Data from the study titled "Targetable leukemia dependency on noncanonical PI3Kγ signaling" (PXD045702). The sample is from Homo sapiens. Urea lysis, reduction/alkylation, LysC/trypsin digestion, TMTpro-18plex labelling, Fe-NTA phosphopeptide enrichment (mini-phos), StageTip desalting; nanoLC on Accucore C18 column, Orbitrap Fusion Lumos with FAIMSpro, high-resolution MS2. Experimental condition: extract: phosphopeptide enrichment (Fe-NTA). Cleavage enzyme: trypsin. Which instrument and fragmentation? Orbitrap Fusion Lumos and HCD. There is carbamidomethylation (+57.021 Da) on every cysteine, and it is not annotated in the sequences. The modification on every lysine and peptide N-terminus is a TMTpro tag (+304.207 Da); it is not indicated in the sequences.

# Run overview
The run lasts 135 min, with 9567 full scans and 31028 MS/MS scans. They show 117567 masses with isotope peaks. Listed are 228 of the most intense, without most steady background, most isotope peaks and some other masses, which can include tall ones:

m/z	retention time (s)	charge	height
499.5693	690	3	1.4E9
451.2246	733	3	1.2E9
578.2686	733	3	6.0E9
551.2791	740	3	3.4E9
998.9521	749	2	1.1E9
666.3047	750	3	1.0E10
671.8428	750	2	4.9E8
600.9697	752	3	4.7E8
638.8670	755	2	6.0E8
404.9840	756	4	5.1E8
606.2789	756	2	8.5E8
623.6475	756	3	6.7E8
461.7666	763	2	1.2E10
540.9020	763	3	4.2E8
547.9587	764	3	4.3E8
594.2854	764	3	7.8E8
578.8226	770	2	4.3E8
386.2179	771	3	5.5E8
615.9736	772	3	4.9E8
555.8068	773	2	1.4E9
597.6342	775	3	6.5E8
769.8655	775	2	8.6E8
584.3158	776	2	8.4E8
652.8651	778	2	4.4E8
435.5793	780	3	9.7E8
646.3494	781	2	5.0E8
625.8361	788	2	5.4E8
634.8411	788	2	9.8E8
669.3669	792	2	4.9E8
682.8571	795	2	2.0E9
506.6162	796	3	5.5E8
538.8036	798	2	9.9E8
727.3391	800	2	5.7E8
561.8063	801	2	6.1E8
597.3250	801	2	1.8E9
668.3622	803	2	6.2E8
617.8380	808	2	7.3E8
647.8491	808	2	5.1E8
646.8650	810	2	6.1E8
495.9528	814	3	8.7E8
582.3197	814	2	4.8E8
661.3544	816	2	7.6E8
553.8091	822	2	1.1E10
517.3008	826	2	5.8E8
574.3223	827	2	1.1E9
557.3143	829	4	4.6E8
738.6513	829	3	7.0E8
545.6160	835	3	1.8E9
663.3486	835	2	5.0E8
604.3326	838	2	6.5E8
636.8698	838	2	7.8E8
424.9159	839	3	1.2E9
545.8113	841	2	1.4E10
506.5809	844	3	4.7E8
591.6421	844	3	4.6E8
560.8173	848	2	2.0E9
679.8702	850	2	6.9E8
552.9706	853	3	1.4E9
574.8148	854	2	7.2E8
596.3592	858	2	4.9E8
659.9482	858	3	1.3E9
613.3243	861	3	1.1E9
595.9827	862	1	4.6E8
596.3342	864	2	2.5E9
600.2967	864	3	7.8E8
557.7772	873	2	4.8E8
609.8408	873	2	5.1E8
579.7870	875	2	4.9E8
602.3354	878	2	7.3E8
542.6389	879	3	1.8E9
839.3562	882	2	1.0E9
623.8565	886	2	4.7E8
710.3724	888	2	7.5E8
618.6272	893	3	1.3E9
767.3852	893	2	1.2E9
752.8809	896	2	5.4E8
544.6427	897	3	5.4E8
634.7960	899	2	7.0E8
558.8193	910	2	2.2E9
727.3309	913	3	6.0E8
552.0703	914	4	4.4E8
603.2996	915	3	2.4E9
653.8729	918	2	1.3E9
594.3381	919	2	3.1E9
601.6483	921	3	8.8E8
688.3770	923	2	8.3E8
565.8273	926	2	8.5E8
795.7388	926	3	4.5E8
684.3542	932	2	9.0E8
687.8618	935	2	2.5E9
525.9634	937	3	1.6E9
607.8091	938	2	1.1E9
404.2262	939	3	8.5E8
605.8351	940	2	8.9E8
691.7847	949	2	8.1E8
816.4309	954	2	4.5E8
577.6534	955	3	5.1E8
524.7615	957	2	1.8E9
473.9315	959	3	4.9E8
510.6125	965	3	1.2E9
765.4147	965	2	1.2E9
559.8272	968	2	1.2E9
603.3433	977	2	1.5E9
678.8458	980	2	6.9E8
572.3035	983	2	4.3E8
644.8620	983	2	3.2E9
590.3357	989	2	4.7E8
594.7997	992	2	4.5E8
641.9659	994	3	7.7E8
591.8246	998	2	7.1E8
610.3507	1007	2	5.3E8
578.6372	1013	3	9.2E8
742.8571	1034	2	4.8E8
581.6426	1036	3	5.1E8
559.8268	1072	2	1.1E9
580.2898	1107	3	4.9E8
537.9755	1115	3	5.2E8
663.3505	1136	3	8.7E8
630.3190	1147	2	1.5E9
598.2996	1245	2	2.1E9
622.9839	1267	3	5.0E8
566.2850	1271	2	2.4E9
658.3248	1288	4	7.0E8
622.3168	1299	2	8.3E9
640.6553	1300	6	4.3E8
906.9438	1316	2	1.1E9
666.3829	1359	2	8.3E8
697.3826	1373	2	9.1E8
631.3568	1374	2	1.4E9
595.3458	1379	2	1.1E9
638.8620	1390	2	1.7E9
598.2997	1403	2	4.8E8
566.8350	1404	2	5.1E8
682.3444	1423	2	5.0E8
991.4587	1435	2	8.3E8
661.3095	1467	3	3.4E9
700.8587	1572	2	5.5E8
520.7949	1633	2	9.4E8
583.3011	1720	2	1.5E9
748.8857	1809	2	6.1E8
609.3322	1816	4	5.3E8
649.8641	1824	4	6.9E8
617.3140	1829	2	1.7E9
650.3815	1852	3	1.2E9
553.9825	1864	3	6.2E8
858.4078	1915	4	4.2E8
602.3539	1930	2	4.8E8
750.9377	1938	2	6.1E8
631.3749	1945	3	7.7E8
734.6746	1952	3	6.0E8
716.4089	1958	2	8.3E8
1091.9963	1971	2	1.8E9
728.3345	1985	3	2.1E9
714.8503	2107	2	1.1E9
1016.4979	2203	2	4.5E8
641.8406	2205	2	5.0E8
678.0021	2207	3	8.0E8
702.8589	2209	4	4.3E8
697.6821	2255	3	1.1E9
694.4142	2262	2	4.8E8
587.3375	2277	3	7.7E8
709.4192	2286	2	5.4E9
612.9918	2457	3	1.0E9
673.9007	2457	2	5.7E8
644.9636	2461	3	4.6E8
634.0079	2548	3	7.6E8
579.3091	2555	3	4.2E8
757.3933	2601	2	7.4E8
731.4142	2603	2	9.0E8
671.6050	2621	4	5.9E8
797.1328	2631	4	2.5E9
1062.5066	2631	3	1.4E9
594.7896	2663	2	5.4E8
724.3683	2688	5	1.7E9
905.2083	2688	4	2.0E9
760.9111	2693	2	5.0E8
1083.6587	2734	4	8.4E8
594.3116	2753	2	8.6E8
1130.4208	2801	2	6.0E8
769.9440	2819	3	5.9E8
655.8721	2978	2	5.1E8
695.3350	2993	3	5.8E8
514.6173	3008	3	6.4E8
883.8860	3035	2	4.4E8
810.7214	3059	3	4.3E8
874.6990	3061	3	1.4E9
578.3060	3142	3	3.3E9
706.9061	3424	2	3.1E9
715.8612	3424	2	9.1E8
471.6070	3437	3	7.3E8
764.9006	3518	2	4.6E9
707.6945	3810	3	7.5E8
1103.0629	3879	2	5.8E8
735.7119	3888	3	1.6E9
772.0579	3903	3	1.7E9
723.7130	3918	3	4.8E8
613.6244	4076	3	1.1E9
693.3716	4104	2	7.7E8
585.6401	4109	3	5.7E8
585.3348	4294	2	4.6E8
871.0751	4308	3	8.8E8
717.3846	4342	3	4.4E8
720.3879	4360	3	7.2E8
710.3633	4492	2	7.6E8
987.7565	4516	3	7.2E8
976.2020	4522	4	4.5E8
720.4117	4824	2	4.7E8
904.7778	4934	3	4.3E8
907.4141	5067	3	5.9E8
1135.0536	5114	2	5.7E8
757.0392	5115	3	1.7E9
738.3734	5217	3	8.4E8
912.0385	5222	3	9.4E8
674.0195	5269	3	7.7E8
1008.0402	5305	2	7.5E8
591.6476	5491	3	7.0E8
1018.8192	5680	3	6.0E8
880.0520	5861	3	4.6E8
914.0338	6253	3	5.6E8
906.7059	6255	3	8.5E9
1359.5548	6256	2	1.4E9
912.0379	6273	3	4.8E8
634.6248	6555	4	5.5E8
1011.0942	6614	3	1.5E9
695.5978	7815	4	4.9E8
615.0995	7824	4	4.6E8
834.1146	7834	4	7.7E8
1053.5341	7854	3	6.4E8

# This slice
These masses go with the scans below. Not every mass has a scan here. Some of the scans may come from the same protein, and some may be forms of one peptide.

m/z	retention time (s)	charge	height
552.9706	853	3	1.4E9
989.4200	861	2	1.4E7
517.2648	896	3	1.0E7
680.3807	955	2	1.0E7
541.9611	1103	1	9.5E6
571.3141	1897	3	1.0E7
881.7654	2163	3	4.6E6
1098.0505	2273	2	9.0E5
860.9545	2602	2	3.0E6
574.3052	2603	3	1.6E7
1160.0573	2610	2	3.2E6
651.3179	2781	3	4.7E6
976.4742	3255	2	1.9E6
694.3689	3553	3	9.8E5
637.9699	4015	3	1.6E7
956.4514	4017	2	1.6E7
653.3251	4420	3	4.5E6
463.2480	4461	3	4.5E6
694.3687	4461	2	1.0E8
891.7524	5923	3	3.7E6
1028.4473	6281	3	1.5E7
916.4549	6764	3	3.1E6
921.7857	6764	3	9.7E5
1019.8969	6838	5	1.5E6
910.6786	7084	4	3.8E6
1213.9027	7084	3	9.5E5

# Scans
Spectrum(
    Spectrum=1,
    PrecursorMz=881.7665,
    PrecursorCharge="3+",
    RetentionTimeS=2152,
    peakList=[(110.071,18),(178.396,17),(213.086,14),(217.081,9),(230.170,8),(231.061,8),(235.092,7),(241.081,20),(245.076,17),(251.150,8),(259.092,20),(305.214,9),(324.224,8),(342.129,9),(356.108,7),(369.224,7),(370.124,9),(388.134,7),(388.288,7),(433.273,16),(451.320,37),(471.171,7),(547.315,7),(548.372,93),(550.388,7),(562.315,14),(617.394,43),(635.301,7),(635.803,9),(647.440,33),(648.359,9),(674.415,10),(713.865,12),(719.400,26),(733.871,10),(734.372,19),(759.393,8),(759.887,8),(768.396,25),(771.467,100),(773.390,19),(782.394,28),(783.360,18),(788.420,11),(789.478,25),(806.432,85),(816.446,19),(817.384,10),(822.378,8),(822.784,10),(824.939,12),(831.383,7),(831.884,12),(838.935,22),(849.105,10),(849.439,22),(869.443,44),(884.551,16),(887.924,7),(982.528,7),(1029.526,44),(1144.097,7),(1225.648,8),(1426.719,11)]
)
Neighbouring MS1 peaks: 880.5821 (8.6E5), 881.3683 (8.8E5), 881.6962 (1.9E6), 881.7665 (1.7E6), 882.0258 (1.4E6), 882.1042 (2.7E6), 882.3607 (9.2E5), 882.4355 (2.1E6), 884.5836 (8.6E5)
Leading candidate: QNTASPGS[+79.9663]PVNSHLPGS[+79.9663]PK
Chance of being right: 95%
Next best: none in contention
From: PH and SEC7 domain-containing protein 4 (PSD4, Q8NDX1)
Labelled peaks: immonium H (110.071) | int. HL (251.150) | cleaved tag (305.214) | b1 (433.273) | y1 (451.320) | b2 (547.315) | y2 (548.372) | y3-H3PO4 (617.394) | b3 (648.359) | y4-H3PO4 (674.415) | b4 (719.400) | y5-H3PO4 (771.467) | b13-H3PO4++ (782.394) | b5-H2O (788.420) | b5 (806.432) | b13-H2O++ (822.378) | b13++ (831.383) | b13++ M+1 (831.884) | b14-H3PO4++ (838.935) | precursor-H3PO4+++ (849.105) | precursor-H3PO4+++ M+1 (849.439) | y5 (869.443) | y6-H3PO4 (884.551) | b14++ (887.924) | y6 (982.528) | b8-H3PO4 (1029.526) | b10-H3PO4 (1225.648) | b12-H3PO4 (1426.719)

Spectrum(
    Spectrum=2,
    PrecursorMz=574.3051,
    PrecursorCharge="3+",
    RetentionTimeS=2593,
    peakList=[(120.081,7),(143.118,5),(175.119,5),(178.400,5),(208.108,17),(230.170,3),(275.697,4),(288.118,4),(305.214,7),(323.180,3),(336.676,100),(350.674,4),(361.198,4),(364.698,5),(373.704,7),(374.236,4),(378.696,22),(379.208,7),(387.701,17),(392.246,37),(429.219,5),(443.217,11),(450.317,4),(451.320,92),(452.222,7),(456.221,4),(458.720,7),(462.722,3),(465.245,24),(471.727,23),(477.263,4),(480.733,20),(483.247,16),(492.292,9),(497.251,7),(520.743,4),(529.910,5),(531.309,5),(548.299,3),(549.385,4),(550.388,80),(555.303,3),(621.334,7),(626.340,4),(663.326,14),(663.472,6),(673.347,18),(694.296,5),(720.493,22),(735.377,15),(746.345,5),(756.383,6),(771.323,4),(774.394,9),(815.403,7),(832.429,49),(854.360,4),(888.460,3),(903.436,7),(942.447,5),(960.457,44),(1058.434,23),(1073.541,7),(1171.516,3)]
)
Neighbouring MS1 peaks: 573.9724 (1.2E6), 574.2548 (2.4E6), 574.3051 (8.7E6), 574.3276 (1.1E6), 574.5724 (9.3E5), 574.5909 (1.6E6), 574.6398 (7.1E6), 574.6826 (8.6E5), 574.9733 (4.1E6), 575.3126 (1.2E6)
Leading candidate: SPS[+79.9663]DTEGLVK
Chance of being right: 95%
Next best: none in contention
From: Myelin protein zero-like protein 1 (MPZL1, O95297)
Labelled peaks: y2++ (275.697) | int. TEG (288.118) | cleaved tag (305.214) | b1 (392.246) | y1 (451.320) | y2 (550.388) | y3 (663.472) | b4-H3PO4 (673.347) | y4 (720.493) | b4 (771.323) | b5-H3PO4 (774.394) | b5-H2O (854.360) | b6-H3PO4 (903.436) | b7-H3PO4 (960.457) | b7 (1058.434) | b8-H3PO4 (1073.541) | b8 (1171.516)

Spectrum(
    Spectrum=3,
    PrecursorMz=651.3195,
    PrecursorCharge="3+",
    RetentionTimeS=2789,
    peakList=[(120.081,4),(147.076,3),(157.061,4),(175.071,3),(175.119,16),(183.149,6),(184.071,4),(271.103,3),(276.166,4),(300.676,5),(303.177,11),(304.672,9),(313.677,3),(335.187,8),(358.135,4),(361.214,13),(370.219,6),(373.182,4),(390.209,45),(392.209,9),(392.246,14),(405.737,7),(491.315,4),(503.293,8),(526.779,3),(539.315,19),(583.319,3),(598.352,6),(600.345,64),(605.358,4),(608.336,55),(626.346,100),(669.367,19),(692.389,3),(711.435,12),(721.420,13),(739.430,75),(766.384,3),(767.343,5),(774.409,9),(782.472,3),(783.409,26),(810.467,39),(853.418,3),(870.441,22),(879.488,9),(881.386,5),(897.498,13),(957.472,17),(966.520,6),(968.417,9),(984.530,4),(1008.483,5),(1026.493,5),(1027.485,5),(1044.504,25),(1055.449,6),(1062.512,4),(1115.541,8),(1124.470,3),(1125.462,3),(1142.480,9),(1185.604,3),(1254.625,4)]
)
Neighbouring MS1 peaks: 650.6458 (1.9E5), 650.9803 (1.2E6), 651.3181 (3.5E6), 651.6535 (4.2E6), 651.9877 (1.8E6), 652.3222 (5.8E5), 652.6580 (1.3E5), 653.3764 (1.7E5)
Leading candidate: SFSLASSSNS[+79.9663]PISQR
Chance of being right: 99%
Next best: none in contention
From: Oxysterol-binding protein-related protein 11 (OSBPL11, Q9BXB4)
Labelled peaks: immonium F (120.081) | int. SS-CO (147.076) | int. SS-H2O (157.061) | int. SS (175.071) | y1 (175.119) | y5++ (300.676) | y2 (303.177) | y6-H3PO4++ (335.187) | y3-NH3 (373.182) | y3 (390.209) | y7-H3PO4++ (392.209) | b1 (392.246) | y4 (503.293) | b2 (539.315) | y5-NH3 (583.319) | a3 (598.352) | y5 (600.345) | b3-H2O (608.336) | b3 (626.346) | y6-H3PO4 (669.367) | a4 (711.435) | b4-H2O (721.420) | b4 (739.430) | y6 (767.343) | a5 (782.472) | y7-H3PO4 (783.409) | b5 (810.467) | y8-H3PO4 (870.441) | b6-H2O (879.488) | y7 (881.386) | b6 (897.498) | y9-H3PO4 (957.472) | b7-H2O (966.520) | y8 (968.417) | b7 (984.530) | y10-H3PO4 (1044.504) | y9 (1055.449) | y11-H3PO4 (1115.541) | y10-H2O (1124.470) | y10-NH3 (1125.462) | y10 (1142.480) | b9 (1185.604) | b10-H3PO4 (1254.625)

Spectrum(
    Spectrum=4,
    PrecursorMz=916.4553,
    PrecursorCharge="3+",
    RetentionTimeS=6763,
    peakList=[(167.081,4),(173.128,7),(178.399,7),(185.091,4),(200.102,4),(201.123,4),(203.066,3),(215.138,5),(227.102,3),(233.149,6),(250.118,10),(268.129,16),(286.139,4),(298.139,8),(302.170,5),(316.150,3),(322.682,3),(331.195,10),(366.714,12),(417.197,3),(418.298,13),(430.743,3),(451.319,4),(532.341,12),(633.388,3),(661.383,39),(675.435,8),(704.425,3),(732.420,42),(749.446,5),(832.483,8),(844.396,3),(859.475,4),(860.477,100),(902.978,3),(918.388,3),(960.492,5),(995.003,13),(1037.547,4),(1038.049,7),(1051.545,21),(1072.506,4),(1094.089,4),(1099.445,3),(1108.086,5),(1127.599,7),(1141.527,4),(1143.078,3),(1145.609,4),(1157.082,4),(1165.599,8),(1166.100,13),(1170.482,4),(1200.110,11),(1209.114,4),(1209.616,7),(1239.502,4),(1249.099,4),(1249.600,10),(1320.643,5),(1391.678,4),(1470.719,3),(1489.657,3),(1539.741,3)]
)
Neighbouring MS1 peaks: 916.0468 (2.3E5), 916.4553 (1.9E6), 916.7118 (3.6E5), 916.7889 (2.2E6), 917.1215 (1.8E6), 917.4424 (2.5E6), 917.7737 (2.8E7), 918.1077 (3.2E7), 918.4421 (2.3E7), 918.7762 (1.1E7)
Leading candidate: LNEAQPSTIATSMRDS[+79.9663]LIDSLT
Chance of being right: 60%
Next best: LNEAQPSTIATSMRDSLIDS[+79.9663]LT [30%]; LNEAQPSTIATSMRDLS[+79.9663]IDSLT [5%]
From: Eukaryotic translation initiation factor 6 (EIF6, P56537)
Labelled peaks under the best match: int. PS-H2O (167.081) | int. SL-CO (173.128) | int. PS (185.091) | int. AQ (200.102) | int. SL (201.123) | int. DS (203.066) | y2-H2O (215.138) | y2 (233.149) | int. PST-H2O (268.129) | int. PST (286.139) | int. IDS-H2O (298.139) | y3-H2O (302.170) | int. IDS (316.150) | y4-H2O (417.197) | b1 (418.298) | b2 (532.341) | a3 (633.388) | b3 (661.383) | a4 (704.425) | b4 (732.420) | a5 (832.483) | b5 (860.477) | b14++ (902.978) | b15++ (960.492) | b16-H3PO4++ (995.003) | b17-H3PO4++ (1051.545) | b18-H3PO4++ (1108.086) | b8-H2O (1127.599) | b8 (1145.609) | b18++ (1157.082) | b19-H3PO4++ (1165.599) | b19-H3PO4++ M+1 (1166.100) | b20-H3PO4++ (1209.114) | b20-H3PO4++ M+1 (1209.616) | b20-H2O++ (1249.099) | b20-NH3++ (1249.600) | y12-H3PO4 (1320.643) | y13-H3PO4 (1391.678) | y13 (1489.657)

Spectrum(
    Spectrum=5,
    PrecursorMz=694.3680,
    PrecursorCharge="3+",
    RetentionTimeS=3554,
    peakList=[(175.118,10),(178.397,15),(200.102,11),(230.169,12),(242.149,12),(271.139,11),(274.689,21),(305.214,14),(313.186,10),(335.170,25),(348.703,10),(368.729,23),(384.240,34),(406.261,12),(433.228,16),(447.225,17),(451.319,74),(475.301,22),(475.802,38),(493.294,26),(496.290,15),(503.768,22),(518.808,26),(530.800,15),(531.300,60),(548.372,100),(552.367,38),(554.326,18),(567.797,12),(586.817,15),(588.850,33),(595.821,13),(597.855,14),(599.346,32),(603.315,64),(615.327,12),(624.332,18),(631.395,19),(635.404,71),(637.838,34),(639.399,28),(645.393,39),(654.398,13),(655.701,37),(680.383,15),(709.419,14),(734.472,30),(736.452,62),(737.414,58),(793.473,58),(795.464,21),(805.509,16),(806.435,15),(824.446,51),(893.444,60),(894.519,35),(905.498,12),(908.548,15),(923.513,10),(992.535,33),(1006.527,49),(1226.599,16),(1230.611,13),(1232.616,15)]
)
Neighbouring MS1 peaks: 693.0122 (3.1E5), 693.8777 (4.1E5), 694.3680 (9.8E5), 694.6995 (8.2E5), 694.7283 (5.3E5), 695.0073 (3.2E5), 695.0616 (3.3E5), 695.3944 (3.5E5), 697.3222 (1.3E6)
Leading candidate: TSPFSVS[+79.9663]PTGPSTK
Chance of being right: 99%
Next best: none in contention
From: POU domain, class 2, transcription factor 2 (POU2F2, P09086)
Labelled peaks: cleaved tag (305.214) | y4++ (368.729) | b1 (406.261) | y1 (451.319) | b2 (493.294) | y7++ (496.290) | y8-H3PO4++ (530.800) | y2 (552.367) | y3 (639.399) | a4 (709.419) | y4 (736.452) | b4 (737.414) | y5 (793.473) | b5-H2O (806.435) | b5 (824.446) | y6 (894.519) | b6-H2O (905.498) | b6 (923.513) | b7-H3PO4 (992.535)

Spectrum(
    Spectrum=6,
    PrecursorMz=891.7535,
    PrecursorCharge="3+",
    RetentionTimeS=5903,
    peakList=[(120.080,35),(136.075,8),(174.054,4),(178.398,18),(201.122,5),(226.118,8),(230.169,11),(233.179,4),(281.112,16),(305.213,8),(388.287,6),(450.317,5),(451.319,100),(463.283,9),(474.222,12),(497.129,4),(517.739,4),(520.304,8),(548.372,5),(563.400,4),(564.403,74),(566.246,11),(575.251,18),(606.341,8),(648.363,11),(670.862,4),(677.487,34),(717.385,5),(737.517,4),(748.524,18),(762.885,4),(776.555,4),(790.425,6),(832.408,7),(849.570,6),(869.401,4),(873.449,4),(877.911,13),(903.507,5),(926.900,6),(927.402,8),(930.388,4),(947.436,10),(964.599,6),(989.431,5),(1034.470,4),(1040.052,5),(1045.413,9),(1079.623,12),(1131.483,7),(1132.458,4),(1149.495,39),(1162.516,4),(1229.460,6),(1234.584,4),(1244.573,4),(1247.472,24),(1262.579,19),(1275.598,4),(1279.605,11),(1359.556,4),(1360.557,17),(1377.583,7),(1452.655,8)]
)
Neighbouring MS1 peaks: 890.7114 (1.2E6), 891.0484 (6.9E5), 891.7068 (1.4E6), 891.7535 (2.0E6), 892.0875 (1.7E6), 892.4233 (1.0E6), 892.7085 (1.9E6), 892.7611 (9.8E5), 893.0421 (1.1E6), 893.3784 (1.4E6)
Leading candidate: GVM[+15.9949]T[+79.9663]TGSDIGFSVIQAHDVQNP
Chance of being right: 30%
Next best: GVM[+15.9949]TT[+79.9663]GSDIGFSVIQAHDVQNP [15%]
Same sequence; the site is what is uncertain.
From: Nuclear pore membrane glycoprotein 210 (NUP210, Q8TEM1), if the peptide is right
Labelled peaks under the best match: immonium F (120.080) | b6 (947.436) | b7 (1034.470) | b8-H2O (1131.483) | b8 (1149.495) | a9 (1234.584) | b9-H2O (1244.573) | b9 (1262.579) | b21++ (1279.605)

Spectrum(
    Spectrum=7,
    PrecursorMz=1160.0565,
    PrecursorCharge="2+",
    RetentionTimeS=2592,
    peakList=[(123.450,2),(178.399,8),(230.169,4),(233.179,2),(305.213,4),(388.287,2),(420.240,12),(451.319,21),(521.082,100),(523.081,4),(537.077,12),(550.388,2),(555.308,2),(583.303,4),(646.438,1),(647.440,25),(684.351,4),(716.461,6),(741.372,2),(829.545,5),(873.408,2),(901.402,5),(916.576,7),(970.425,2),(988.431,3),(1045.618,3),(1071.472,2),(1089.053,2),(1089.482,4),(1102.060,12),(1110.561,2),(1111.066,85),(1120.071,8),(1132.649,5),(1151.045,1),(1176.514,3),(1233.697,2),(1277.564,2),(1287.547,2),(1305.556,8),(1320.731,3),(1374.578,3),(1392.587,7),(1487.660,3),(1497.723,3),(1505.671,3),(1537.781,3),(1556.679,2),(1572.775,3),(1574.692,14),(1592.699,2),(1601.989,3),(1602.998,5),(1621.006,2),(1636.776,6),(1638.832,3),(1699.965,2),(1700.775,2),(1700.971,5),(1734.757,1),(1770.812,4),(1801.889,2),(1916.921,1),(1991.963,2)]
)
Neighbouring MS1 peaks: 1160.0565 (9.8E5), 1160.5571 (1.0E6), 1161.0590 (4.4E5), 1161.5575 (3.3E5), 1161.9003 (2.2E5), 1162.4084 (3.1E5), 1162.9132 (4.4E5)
Leading candidate: DYTGCSTSESLS[+79.9663]PVK
Chance of being right: 99%
Next best: none in contention
From: Myelin protein zero-like protein 1 (MPZL1, O95297)
Labelled peaks: cleaved tag (305.213) | b1 (420.240) | y1 (451.319) | y2 (550.388) | a2 (555.308) | b2 (583.303) | y3 (647.440) | b3 (684.351) | y4-H3PO4 (716.461) | b4 (741.372) | y5-H3PO4 (829.545) | a5 (873.408) | b5 (901.402) | y6-H3PO4 (916.576) | b6-H2O (970.425) | b6 (988.431) | y7-H3PO4 (1045.618) | b7-H2O (1071.472) | b7 (1089.482) | precursor-H3PO4++ (1111.066) | y8-H3PO4 (1132.649) | precursor-H2O++ (1151.045) | b8 (1176.514) | y9-H3PO4 (1233.697) | a9 (1277.564) | b9-H2O (1287.547) | b9 (1305.556) | y10-H3PO4 (1320.731) | b10-H2O (1374.578) | b10 (1392.587) | b11-H2O (1487.660) | b11 (1505.671) | y12-H3PO4 (1537.781) | b12-H3PO4 (1574.692) | y13-H3PO4 (1638.832) | b14-H3PO4 (1770.812) | y14-H3PO4 (1801.889)

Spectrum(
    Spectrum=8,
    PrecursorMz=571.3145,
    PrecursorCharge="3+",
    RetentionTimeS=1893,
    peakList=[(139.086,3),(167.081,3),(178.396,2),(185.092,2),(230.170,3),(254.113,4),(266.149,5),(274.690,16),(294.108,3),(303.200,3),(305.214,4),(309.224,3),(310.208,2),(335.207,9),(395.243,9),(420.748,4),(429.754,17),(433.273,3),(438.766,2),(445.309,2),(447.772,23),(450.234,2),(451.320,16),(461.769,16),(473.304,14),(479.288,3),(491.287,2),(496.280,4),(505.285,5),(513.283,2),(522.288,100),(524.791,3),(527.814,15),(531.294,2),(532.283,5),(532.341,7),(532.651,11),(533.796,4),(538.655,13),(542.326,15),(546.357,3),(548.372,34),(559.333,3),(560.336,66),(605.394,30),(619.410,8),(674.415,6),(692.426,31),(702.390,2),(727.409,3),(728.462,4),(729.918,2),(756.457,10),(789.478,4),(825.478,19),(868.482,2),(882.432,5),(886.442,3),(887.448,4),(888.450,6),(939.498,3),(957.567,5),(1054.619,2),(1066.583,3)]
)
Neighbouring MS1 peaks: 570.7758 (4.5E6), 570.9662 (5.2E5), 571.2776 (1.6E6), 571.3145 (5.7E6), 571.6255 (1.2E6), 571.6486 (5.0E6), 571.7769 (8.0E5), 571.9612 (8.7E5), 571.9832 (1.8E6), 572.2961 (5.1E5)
Leading candidate: PASPVS[+79.9663]PSGPK
Chance of being right: 90%
Next best: none in contention
From: SH2 domain-containing protein 3C (SH2D3C, Q8N5H7)
Labelled peaks: int. SP-H2O (167.081) | int. SP (185.092) | y2++ (274.690) | y3++ (303.200) | cleaved tag (305.214) | y5++ (395.243) | y6-H3PO4++ (429.754) | a2 (445.309) | y1 (451.320) | b2 (473.304) | y7-H3PO4++ (479.288) | y8-H3PO4++ (527.814) | a3 (532.341) | precursor-H3PO4+++ (538.655) | b3-H2O (542.326) | y2 (548.372) | b3 (560.336) | y3 (605.394) | y4-H2O (674.415) | y4 (692.426) | a5 (728.462) | b5 (756.457) | y5 (789.478) | b6-H3PO4 (825.478) | y7-H3PO4 (957.567) | y8-H3PO4 (1054.619) | b9-H3PO4 (1066.583)

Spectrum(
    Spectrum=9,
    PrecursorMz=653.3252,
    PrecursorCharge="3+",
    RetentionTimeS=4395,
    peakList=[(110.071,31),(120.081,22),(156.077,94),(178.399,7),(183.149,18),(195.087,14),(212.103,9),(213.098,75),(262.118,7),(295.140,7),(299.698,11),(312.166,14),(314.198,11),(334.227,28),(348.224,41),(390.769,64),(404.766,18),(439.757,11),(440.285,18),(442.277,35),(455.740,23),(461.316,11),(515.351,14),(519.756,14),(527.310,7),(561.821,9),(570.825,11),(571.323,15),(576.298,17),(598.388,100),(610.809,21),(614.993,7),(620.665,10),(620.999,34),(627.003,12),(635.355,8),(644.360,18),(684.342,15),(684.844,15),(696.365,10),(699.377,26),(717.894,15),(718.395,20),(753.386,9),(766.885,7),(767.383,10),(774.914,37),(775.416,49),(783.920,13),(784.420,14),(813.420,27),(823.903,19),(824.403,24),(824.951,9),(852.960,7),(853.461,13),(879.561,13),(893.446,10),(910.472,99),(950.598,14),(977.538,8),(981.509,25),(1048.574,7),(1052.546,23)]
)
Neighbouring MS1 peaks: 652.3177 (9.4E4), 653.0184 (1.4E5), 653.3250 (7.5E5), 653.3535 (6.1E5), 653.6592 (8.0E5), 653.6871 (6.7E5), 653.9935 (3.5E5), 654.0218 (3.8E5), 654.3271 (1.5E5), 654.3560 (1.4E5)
Leading candidate: RPS[+79.9663]QNAISFFNVGH
Chance of being right: 99%
Next best: none in contention
From: Oxysterol-binding protein-related protein 11 (OSBPL11, Q9BXB4)
Labelled peaks: immonium H (110.071) | immonium F (120.081) | y1 (156.077) | y2-H2O (195.087) | y2 (213.098) | y3 (312.166) | b3-H3PO4++ (314.198) | b1 (461.316) | b6++ (519.756) | b7-H3PO4++ (527.310) | b8-H3PO4++ (570.825) | b8-H3PO4++ M+1 (571.323) | b7++ (576.298) | b8-H2O++ (610.809) | precursor-H3PO4+++ (620.665) | b9-H3PO4++ (644.360) | b9-H2O++ (684.342) | b9-H2O++ M+1 (684.844) | b10-H3PO4++ (717.894) | b10-H3PO4++ M+1 (718.395) | b10++ (766.885) | b10++ M+1 (767.383) | b11-H3PO4++ (774.914) | b11-H3PO4++ M+1 (775.416) | b11++ (823.903) | b11++ M+1 (824.403) | b13-H3PO4++ (852.960) | b13-H3PO4++ M+1 (853.461)

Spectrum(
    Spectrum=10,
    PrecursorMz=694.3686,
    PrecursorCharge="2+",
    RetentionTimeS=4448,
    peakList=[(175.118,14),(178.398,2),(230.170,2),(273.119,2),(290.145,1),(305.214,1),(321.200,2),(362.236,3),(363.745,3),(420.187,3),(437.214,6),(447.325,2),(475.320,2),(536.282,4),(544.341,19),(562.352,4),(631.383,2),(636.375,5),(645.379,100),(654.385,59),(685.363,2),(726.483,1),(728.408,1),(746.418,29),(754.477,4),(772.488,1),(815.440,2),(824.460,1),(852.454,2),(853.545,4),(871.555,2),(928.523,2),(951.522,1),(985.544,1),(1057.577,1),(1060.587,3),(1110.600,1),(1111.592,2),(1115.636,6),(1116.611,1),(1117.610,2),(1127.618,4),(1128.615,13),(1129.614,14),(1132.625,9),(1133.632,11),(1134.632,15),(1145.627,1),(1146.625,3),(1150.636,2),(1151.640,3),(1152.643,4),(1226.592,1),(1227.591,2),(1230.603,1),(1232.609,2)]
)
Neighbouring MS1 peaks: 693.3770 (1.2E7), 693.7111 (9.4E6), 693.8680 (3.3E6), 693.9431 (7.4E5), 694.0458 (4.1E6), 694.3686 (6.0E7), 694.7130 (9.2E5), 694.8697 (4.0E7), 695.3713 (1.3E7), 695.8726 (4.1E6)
Leading candidate: GIS[+79.9663]PIVFDR
Chance of being right: 99%
Next best: none in contention
From: YTH domain-containing protein 1 (YTHDC1, Q96MU7)
Labelled peaks: y1 (175.118) | y2-NH3 (273.119) | y2 (290.145) | cleaved tag (305.214) | b1 (362.236) | y3-NH3 (420.187) | y3 (437.214) | a2 (447.325) | b2 (475.320) | y4 (536.282) | b3-H3PO4 (544.341) | precursor-H3PO4++ (645.379) | precursor-H2O++ (685.363) | y6-H2O (728.408) | y6 (746.418) | b5-H3PO4 (754.477) | y7-H3PO4 (815.440) | a5 (824.460) | b5 (852.454) | b6-H3PO4 (853.545) | y8-H3PO4 (928.523) | b6 (951.522) | b8-H3PO4 (1115.636)

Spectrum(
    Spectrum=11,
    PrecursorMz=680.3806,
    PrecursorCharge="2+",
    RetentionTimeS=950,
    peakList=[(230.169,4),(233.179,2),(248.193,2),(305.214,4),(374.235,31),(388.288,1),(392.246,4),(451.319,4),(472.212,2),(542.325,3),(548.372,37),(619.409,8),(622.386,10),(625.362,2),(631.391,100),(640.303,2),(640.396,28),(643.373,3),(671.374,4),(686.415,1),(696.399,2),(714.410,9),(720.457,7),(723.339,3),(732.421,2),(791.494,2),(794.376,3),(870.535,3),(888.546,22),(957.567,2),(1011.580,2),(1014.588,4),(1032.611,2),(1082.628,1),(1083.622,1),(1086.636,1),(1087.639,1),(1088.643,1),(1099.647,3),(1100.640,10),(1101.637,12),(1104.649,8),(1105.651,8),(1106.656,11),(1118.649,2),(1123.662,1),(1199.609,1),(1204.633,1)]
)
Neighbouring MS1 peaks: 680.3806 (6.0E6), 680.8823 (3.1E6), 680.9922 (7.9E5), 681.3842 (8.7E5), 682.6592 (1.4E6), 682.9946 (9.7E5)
Leading candidate: S[+79.9663]PATAPK
Chance of being right: 90%
Next best: none in contention
Labelled peaks: cleaved tag (305.214) | y1 (451.319) | b1 (472.212) | b3-H3PO4 (542.325) | y2 (548.372) | y3 (619.409) | precursor-H3PO4++ (631.391) | b3 (640.303) | b4-H3PO4 (643.373) | precursor-H2O++ (671.374) | b5-H3PO4 (714.410) | y4 (720.457) | b4-H2O (723.339) | y5 (791.494) | b5-H2O (794.376) | y6-H2O (870.535) | y6 (888.546)

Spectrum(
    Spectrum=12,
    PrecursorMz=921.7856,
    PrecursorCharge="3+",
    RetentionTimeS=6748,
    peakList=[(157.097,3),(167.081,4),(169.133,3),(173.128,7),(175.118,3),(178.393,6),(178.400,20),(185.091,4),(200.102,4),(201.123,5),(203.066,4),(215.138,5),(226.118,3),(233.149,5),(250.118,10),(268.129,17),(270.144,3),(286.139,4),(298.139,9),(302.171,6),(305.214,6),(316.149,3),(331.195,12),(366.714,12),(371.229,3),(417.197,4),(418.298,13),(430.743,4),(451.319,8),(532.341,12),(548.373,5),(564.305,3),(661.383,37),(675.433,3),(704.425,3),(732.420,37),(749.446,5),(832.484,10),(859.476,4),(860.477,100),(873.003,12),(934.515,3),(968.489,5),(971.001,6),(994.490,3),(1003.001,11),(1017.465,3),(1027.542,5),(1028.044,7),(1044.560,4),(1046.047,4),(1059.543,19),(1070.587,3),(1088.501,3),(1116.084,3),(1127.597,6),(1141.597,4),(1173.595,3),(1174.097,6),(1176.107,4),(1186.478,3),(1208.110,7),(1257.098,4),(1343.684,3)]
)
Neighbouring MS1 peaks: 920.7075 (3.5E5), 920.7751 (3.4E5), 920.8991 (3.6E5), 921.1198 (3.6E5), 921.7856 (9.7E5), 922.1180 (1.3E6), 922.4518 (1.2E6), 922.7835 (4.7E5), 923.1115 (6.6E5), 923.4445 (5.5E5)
Leading candidate: LNEAQPSTIATSM[+15.9949]RDSLIDS[+79.9663]LT
Chance of being right: 50%
Next best: LNEAQPSTIATSM[+15.9949]RDS[+79.9663]LIDSLT [20%]; LNEAQPST[+79.9663]IATSM[+15.9949]RDSLIDSLT [10%]
Same sequence; the site is what is uncertain.
From: Eukaryotic translation initiation factor 6 (EIF6, P56537), if the peptide is right
Labelled peaks under the best match: int. PS-CO (157.097) | int. PS-H2O (167.081) | int. SL-CO (173.128) | int. PS (185.091) | int. AQ (200.102) | int. SL (201.123) | int. DS (203.066) | y2-H2O (215.138) | int. QP (226.118) | y2 (233.149) | int. PST-H2O (268.129) | int. PST (286.139) | int. DSL-H2O (298.139) | y3-H3PO4 (302.171) | cleaved tag (305.214) | int. DSL (316.149) | y4-H3PO4 (417.197) | b1 (418.298) | b2 (532.341) | b3 (661.383) | a4 (704.425) | b4 (732.420) | a5 (832.484) | b5 (860.477) | b15++ (968.489) | b16-H2O++ (1003.001) | b7-NH3 (1027.542) | b7 (1044.560) | b17-H2O++ (1059.543) | b18-H2O++ (1116.084) | b8-H2O (1127.597) | b19-H2O++ (1173.595) | b19-NH3++ (1174.097) | b20-H2O++ (1257.098)

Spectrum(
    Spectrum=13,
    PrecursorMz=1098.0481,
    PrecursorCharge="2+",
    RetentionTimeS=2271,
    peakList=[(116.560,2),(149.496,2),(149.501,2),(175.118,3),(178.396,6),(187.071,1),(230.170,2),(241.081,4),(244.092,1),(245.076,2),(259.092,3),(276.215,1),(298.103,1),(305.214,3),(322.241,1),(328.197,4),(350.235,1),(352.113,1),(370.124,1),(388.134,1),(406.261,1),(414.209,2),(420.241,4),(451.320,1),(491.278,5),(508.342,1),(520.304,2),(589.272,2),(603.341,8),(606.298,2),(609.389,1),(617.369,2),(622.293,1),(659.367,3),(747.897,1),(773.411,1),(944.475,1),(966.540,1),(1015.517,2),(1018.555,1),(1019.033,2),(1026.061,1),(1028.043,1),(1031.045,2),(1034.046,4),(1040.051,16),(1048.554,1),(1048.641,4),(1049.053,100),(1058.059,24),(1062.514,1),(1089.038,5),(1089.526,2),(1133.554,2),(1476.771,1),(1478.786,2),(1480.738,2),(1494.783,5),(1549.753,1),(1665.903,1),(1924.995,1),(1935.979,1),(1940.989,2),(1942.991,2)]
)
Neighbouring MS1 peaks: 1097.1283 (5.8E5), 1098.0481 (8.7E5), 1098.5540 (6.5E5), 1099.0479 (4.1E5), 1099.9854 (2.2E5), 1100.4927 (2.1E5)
Leading candidate: SRS[+79.9663]FSLASSSNSPISQR
Chance of being right: 60%
Next best: S[+79.9663]RSFSLASSSNSPISQR [25%]
Same sequence; the site is what is uncertain.
From: Oxysterol-binding protein-related protein 11 (OSBPL11, Q9BXB4)
Labelled peaks under the best match: y1 (175.118) | cleaved tag (305.214) | b3-H3PO4 (617.369) | precursor-H3PO4++ (1049.053) | b6 (1062.514) | precursor-H2O++ (1089.038) | precursor-NH3++ (1089.526) | b7 (1133.554) | y14 (1480.738) | y15-H3PO4 (1549.753)

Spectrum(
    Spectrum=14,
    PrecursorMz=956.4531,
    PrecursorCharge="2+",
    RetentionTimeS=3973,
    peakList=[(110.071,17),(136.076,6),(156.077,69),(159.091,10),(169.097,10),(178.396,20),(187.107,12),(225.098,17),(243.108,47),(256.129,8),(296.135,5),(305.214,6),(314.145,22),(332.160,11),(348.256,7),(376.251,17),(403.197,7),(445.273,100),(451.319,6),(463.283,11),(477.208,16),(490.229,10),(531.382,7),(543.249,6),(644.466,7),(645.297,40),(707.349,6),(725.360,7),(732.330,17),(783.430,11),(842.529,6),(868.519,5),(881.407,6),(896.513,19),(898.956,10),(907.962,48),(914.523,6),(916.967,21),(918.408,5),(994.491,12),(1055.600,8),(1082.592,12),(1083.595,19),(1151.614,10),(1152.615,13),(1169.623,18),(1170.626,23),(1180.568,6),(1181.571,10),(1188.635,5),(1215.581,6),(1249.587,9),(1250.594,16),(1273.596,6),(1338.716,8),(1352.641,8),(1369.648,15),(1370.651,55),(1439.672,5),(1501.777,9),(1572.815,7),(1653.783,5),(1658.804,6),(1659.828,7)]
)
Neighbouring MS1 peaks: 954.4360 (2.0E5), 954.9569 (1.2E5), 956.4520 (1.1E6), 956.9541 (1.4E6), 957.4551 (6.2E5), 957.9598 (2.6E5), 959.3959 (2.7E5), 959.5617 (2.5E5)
Leading candidate: AS[+79.9663]PPSGLWSPAYASH
Chance of being right: 99%
Next best: none in contention
From: Nuclear pore membrane glycoprotein 210 (NUP210, Q8TEM1)
Labelled peaks: immonium H (110.071) | immonium Y (136.076) | y1 (156.077) | immonium W (159.091) | int. PA (169.097) | y2-H2O (225.098) | y2 (243.108) | int. SPA (256.129) | y3-H2O (296.135) | cleaved tag (305.214) | y3 (314.145) | int. PAY (332.160) | a1 (348.256) | b1 (376.251) | int. PAYA (403.197) | b2-H3PO4 (445.273) | y4 (477.208) | int. PAYAS (490.229) | b2 (543.249) | y6 (645.297) | y7 (732.330) | b6-H3PO4 (783.430) | b6 (881.407) | b7-H3PO4 (896.513) | y8 (918.408) | b7 (994.491) | b8-H3PO4 (1082.592) | b9-H3PO4 (1169.623) | b9-H3PO4 M+1 (1170.626) | b8 (1180.568) | b9-H2O (1249.587) | y13 (1369.648)

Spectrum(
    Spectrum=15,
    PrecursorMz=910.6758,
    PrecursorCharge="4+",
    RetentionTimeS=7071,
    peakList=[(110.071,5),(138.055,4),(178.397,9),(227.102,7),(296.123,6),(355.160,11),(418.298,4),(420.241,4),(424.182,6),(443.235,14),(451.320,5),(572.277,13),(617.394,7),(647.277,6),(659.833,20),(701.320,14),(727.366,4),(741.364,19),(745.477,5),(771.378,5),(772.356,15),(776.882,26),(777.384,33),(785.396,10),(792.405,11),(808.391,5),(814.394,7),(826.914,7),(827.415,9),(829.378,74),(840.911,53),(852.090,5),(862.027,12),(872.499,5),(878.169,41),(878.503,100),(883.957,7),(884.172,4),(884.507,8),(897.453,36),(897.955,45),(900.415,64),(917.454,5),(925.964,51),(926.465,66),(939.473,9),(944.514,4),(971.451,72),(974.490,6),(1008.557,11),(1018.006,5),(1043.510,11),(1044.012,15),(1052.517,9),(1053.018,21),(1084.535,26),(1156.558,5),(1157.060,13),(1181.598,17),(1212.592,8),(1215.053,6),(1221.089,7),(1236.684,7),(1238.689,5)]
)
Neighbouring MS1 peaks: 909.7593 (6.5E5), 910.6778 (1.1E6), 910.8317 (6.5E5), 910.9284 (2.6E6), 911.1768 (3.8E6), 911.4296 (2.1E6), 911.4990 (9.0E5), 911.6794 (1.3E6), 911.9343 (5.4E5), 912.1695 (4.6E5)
Leading candidate: DSLGDFIEHYAQLGPSS[+79.9663]PEQLAAGAEEGGGPR
Chance of being right: 95%
Next best: none in contention
From: Transcriptional regulator protein Pur-beta (PURB, Q96QR8)
Labelled peaks: immonium H (110.071) | int. PE (227.102) | int. PEQ (355.160) | b1 (420.241) | y5 (443.235) | y6 (572.277) | b9++ (659.833) | y7 (701.320) | b10++ (741.364) | y8 (772.356) | b11++ (776.882) | b11++ M+1 (777.384) | b5 (792.405) | y9 (829.378) | b12++ (840.911) | b13++ (897.453) | b13++ M+1 (897.955) | y10 (900.415) | b14-NH3++ (917.454) | b14++ (925.964) | b14++ M+1 (926.465) | b6 (939.473) | y11 (971.451) | b15++ (974.490) | b16++ (1018.006) | b17-H3PO4++ (1052.517) | b17-H3PO4++ M+1 (1053.018) | y12 (1084.535) | b8 (1181.598) | y13 (1212.592)

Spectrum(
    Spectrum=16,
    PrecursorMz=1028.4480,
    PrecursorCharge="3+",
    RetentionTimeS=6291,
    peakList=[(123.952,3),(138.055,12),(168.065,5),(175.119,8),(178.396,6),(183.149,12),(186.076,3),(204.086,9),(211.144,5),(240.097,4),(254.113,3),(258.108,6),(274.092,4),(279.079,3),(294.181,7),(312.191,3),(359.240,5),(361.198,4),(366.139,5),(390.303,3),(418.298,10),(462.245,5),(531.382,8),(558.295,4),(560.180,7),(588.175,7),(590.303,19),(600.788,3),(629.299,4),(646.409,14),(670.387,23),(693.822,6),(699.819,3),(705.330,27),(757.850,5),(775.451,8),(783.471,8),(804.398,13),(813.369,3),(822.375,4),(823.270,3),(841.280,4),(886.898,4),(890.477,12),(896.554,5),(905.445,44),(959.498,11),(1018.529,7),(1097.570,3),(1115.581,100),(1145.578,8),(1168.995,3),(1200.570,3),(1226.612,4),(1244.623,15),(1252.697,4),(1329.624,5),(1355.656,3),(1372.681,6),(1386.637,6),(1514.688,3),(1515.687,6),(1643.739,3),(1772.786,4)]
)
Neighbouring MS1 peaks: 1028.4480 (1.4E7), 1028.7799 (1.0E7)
Leading candidate: ILDEDS[+79.9663]WS[+79.9663]DGEQEPITVDQTWR
Chance of being right: 99%
Next best: none in contention
From: KAT8 regulatory NSL complex subunit 2 (KANSL2, Q9H9L4)
Labelled peaks: y1 (175.119) | int. PI-CO (183.149) | int. PI (211.144) | int. EQ-H2O (240.097) | int. EQ (258.108) | int. PIT-H2O (294.181) | int. PIT (312.191) | y2 (361.198) | a1 (390.303) | b1 (418.298) | y3 (462.245) | b2 (531.382) | y9++ (558.295) | y4 (590.303) | b3 (646.409) | y5 (705.330) | b4 (775.451) | y6 (804.398) | b5 (890.477) | y7 (905.445) | b6-H3PO4 (959.498) | y8 (1018.529) | y9-H2O (1097.570) | y9 (1115.581) | b7-H3PO4 (1145.578) | y10-H2O (1226.612) | y10 (1244.623) | y11-NH3 (1355.656) | y11 (1372.681)

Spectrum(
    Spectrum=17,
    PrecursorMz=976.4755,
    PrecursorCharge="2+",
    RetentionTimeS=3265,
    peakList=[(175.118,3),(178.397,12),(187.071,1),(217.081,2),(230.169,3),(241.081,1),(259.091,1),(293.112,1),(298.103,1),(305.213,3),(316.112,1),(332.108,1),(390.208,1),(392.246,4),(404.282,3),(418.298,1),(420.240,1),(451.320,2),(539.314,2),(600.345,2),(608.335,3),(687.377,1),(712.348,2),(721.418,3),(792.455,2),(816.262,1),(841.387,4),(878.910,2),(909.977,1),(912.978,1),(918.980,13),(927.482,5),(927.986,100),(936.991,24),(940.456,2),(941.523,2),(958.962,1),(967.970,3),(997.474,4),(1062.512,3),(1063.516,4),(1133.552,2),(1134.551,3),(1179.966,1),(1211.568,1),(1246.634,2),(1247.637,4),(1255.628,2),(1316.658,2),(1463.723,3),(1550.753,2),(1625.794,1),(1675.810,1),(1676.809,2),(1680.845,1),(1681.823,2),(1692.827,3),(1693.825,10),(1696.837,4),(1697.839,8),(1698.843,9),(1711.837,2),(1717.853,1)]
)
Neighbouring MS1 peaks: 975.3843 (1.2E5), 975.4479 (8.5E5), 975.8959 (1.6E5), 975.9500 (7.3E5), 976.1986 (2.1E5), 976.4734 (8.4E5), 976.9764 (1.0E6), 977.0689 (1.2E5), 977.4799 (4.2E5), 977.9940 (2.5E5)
The same neutral mass as scan 3, at another charge, but 8 min later. A modification may sit on another residue here, which would move the fragments between the two sites. Shared peaks include scan 3's b1, b2, y1, y3 and y5.
Leading candidate: SFS[+79.9663]LASSSNSPISQR
Chance of being right: 90%
Next best: none in contention
From: Oxysterol-binding protein-related protein 11 (OSBPL11, Q9BXB4)
Labelled peaks: y1 (175.118) | cleaved tag (305.213) | y3 (390.208) | b1 (392.246) | b2 (539.314) | y5 (600.345) | b3-H3PO4 (608.335) | y6 (687.377) | b4-H3PO4 (721.418) | b5-H3PO4 (792.455) | precursor-H3PO4++ (927.482) | y10 (1062.512) | y11 (1133.552) | y12 (1246.634)

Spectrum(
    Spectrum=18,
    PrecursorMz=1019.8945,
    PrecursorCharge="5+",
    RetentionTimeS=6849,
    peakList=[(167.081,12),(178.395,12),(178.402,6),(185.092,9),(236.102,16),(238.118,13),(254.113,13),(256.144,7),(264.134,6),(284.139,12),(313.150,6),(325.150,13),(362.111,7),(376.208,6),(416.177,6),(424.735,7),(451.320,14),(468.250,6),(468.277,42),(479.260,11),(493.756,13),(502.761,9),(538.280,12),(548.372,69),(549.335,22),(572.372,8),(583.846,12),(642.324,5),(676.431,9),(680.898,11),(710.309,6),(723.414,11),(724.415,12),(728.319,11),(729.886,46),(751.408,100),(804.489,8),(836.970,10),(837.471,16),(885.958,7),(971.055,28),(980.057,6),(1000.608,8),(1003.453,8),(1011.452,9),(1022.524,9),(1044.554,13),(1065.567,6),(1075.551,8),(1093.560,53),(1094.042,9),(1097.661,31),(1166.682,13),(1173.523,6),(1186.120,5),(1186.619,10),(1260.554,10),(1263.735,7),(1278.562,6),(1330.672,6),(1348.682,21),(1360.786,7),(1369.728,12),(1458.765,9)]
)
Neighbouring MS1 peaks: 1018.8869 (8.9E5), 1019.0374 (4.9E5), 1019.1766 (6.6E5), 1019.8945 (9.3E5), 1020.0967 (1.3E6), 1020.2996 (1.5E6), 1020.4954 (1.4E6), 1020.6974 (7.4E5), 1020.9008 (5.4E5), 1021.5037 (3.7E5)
Leading candidate: unknown

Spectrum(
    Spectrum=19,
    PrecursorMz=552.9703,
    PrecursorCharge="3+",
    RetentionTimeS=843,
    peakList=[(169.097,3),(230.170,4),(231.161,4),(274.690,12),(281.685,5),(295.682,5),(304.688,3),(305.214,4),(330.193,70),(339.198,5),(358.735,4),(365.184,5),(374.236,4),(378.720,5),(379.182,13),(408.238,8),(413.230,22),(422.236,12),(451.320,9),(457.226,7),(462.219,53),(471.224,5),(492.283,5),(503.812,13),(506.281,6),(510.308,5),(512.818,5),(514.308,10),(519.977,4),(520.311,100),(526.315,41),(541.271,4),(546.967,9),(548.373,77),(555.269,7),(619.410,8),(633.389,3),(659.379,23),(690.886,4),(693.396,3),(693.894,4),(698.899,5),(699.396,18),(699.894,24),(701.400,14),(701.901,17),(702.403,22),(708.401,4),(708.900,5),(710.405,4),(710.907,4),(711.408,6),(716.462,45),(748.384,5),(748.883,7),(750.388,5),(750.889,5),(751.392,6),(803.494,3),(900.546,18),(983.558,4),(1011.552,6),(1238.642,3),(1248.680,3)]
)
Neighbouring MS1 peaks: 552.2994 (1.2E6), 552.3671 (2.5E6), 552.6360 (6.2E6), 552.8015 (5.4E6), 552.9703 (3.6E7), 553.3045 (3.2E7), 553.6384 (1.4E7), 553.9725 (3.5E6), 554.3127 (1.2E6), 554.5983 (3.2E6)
Leading candidate: unknown

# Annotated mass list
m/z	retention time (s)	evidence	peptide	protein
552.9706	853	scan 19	not assigned	-
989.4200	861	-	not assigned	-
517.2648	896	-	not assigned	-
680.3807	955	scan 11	S[+79.9663]PATAPK	-
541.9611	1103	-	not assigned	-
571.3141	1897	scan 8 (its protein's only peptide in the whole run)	PASPVS[+79.9663]PSGPK	SH2D3C (rests on one peptide)
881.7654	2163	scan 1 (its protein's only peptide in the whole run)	QNTASPGS[+79.9663]PVNSHLPGS[+79.9663]PK	PSD4 (rests on one peptide)
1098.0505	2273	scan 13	SRS[+79.9663]FSLASSSNSPISQR (site uncertain)	OSBPL11
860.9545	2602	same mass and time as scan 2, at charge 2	SPS[+79.9663]DTEGLVK	MPZL1
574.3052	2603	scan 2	SPS[+79.9663]DTEGLVK	MPZL1
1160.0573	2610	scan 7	DYTGCSTSESLS[+79.9663]PVK	MPZL1
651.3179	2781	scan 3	SFSLASSSNS[+79.9663]PISQR	OSBPL11
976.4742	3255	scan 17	SFS[+79.9663]LASSSNSPISQR	OSBPL11
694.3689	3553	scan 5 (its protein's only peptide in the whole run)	TSPFSVS[+79.9663]PTGPSTK	POU2F2 (rests on one peptide)
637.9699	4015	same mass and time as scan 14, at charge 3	AS[+79.9663]PPSGLWSPAYASH	NUP210
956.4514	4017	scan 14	AS[+79.9663]PPSGLWSPAYASH	NUP210
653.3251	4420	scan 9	RPS[+79.9663]QNAISFFNVGH	OSBPL11
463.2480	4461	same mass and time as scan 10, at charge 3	GIS[+79.9663]PIVFDR	YTHDC1
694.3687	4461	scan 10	GIS[+79.9663]PIVFDR	YTHDC1
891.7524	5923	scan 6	GVM[+15.9949]T[+79.9663]TGSDIGFSVIQAHDVQNP (only a guess)	NUP210, if the peptide is right
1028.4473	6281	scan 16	ILDEDS[+79.9663]WS[+79.9663]DGEQEPITVDQTWR	KANSL2
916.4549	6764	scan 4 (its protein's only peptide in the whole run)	LNEAQPSTIATSMRDS[+79.9663]LIDSLT (site uncertain)	EIF6 (rests on one peptide)
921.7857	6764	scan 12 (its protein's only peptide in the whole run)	LNEAQPSTIATSM[+15.9949]RDSLIDS[+79.9663]LT (only a guess)	EIF6, if the peptide is right (rests on one peptide)
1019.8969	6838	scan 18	not assigned	-
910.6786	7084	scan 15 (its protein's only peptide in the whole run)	DSLGDFIEHYAQLGPSS[+79.9663]PEQLAAGAEEGGGPR	PURB (rests on one peptide)
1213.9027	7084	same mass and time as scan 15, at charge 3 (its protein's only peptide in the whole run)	DSLGDFIEHYAQLGPSS[+79.9663]PEQLAAGAEEGGGPR	PURB (rests on one peptide)

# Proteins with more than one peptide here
- Scans 2 and 7: 2 peptides of Myelin protein zero-like protein 1 (MPZL1, O95297). These scans cover residues 199-213 and 219-228 of its 269 residues.
- Scans 3, 9, 13 and 17: 3 peptides of Oxysterol-binding protein-related protein 11 (OSBPL11, Q9BXB4). These scans cover residues 170-200 of its 747 residues.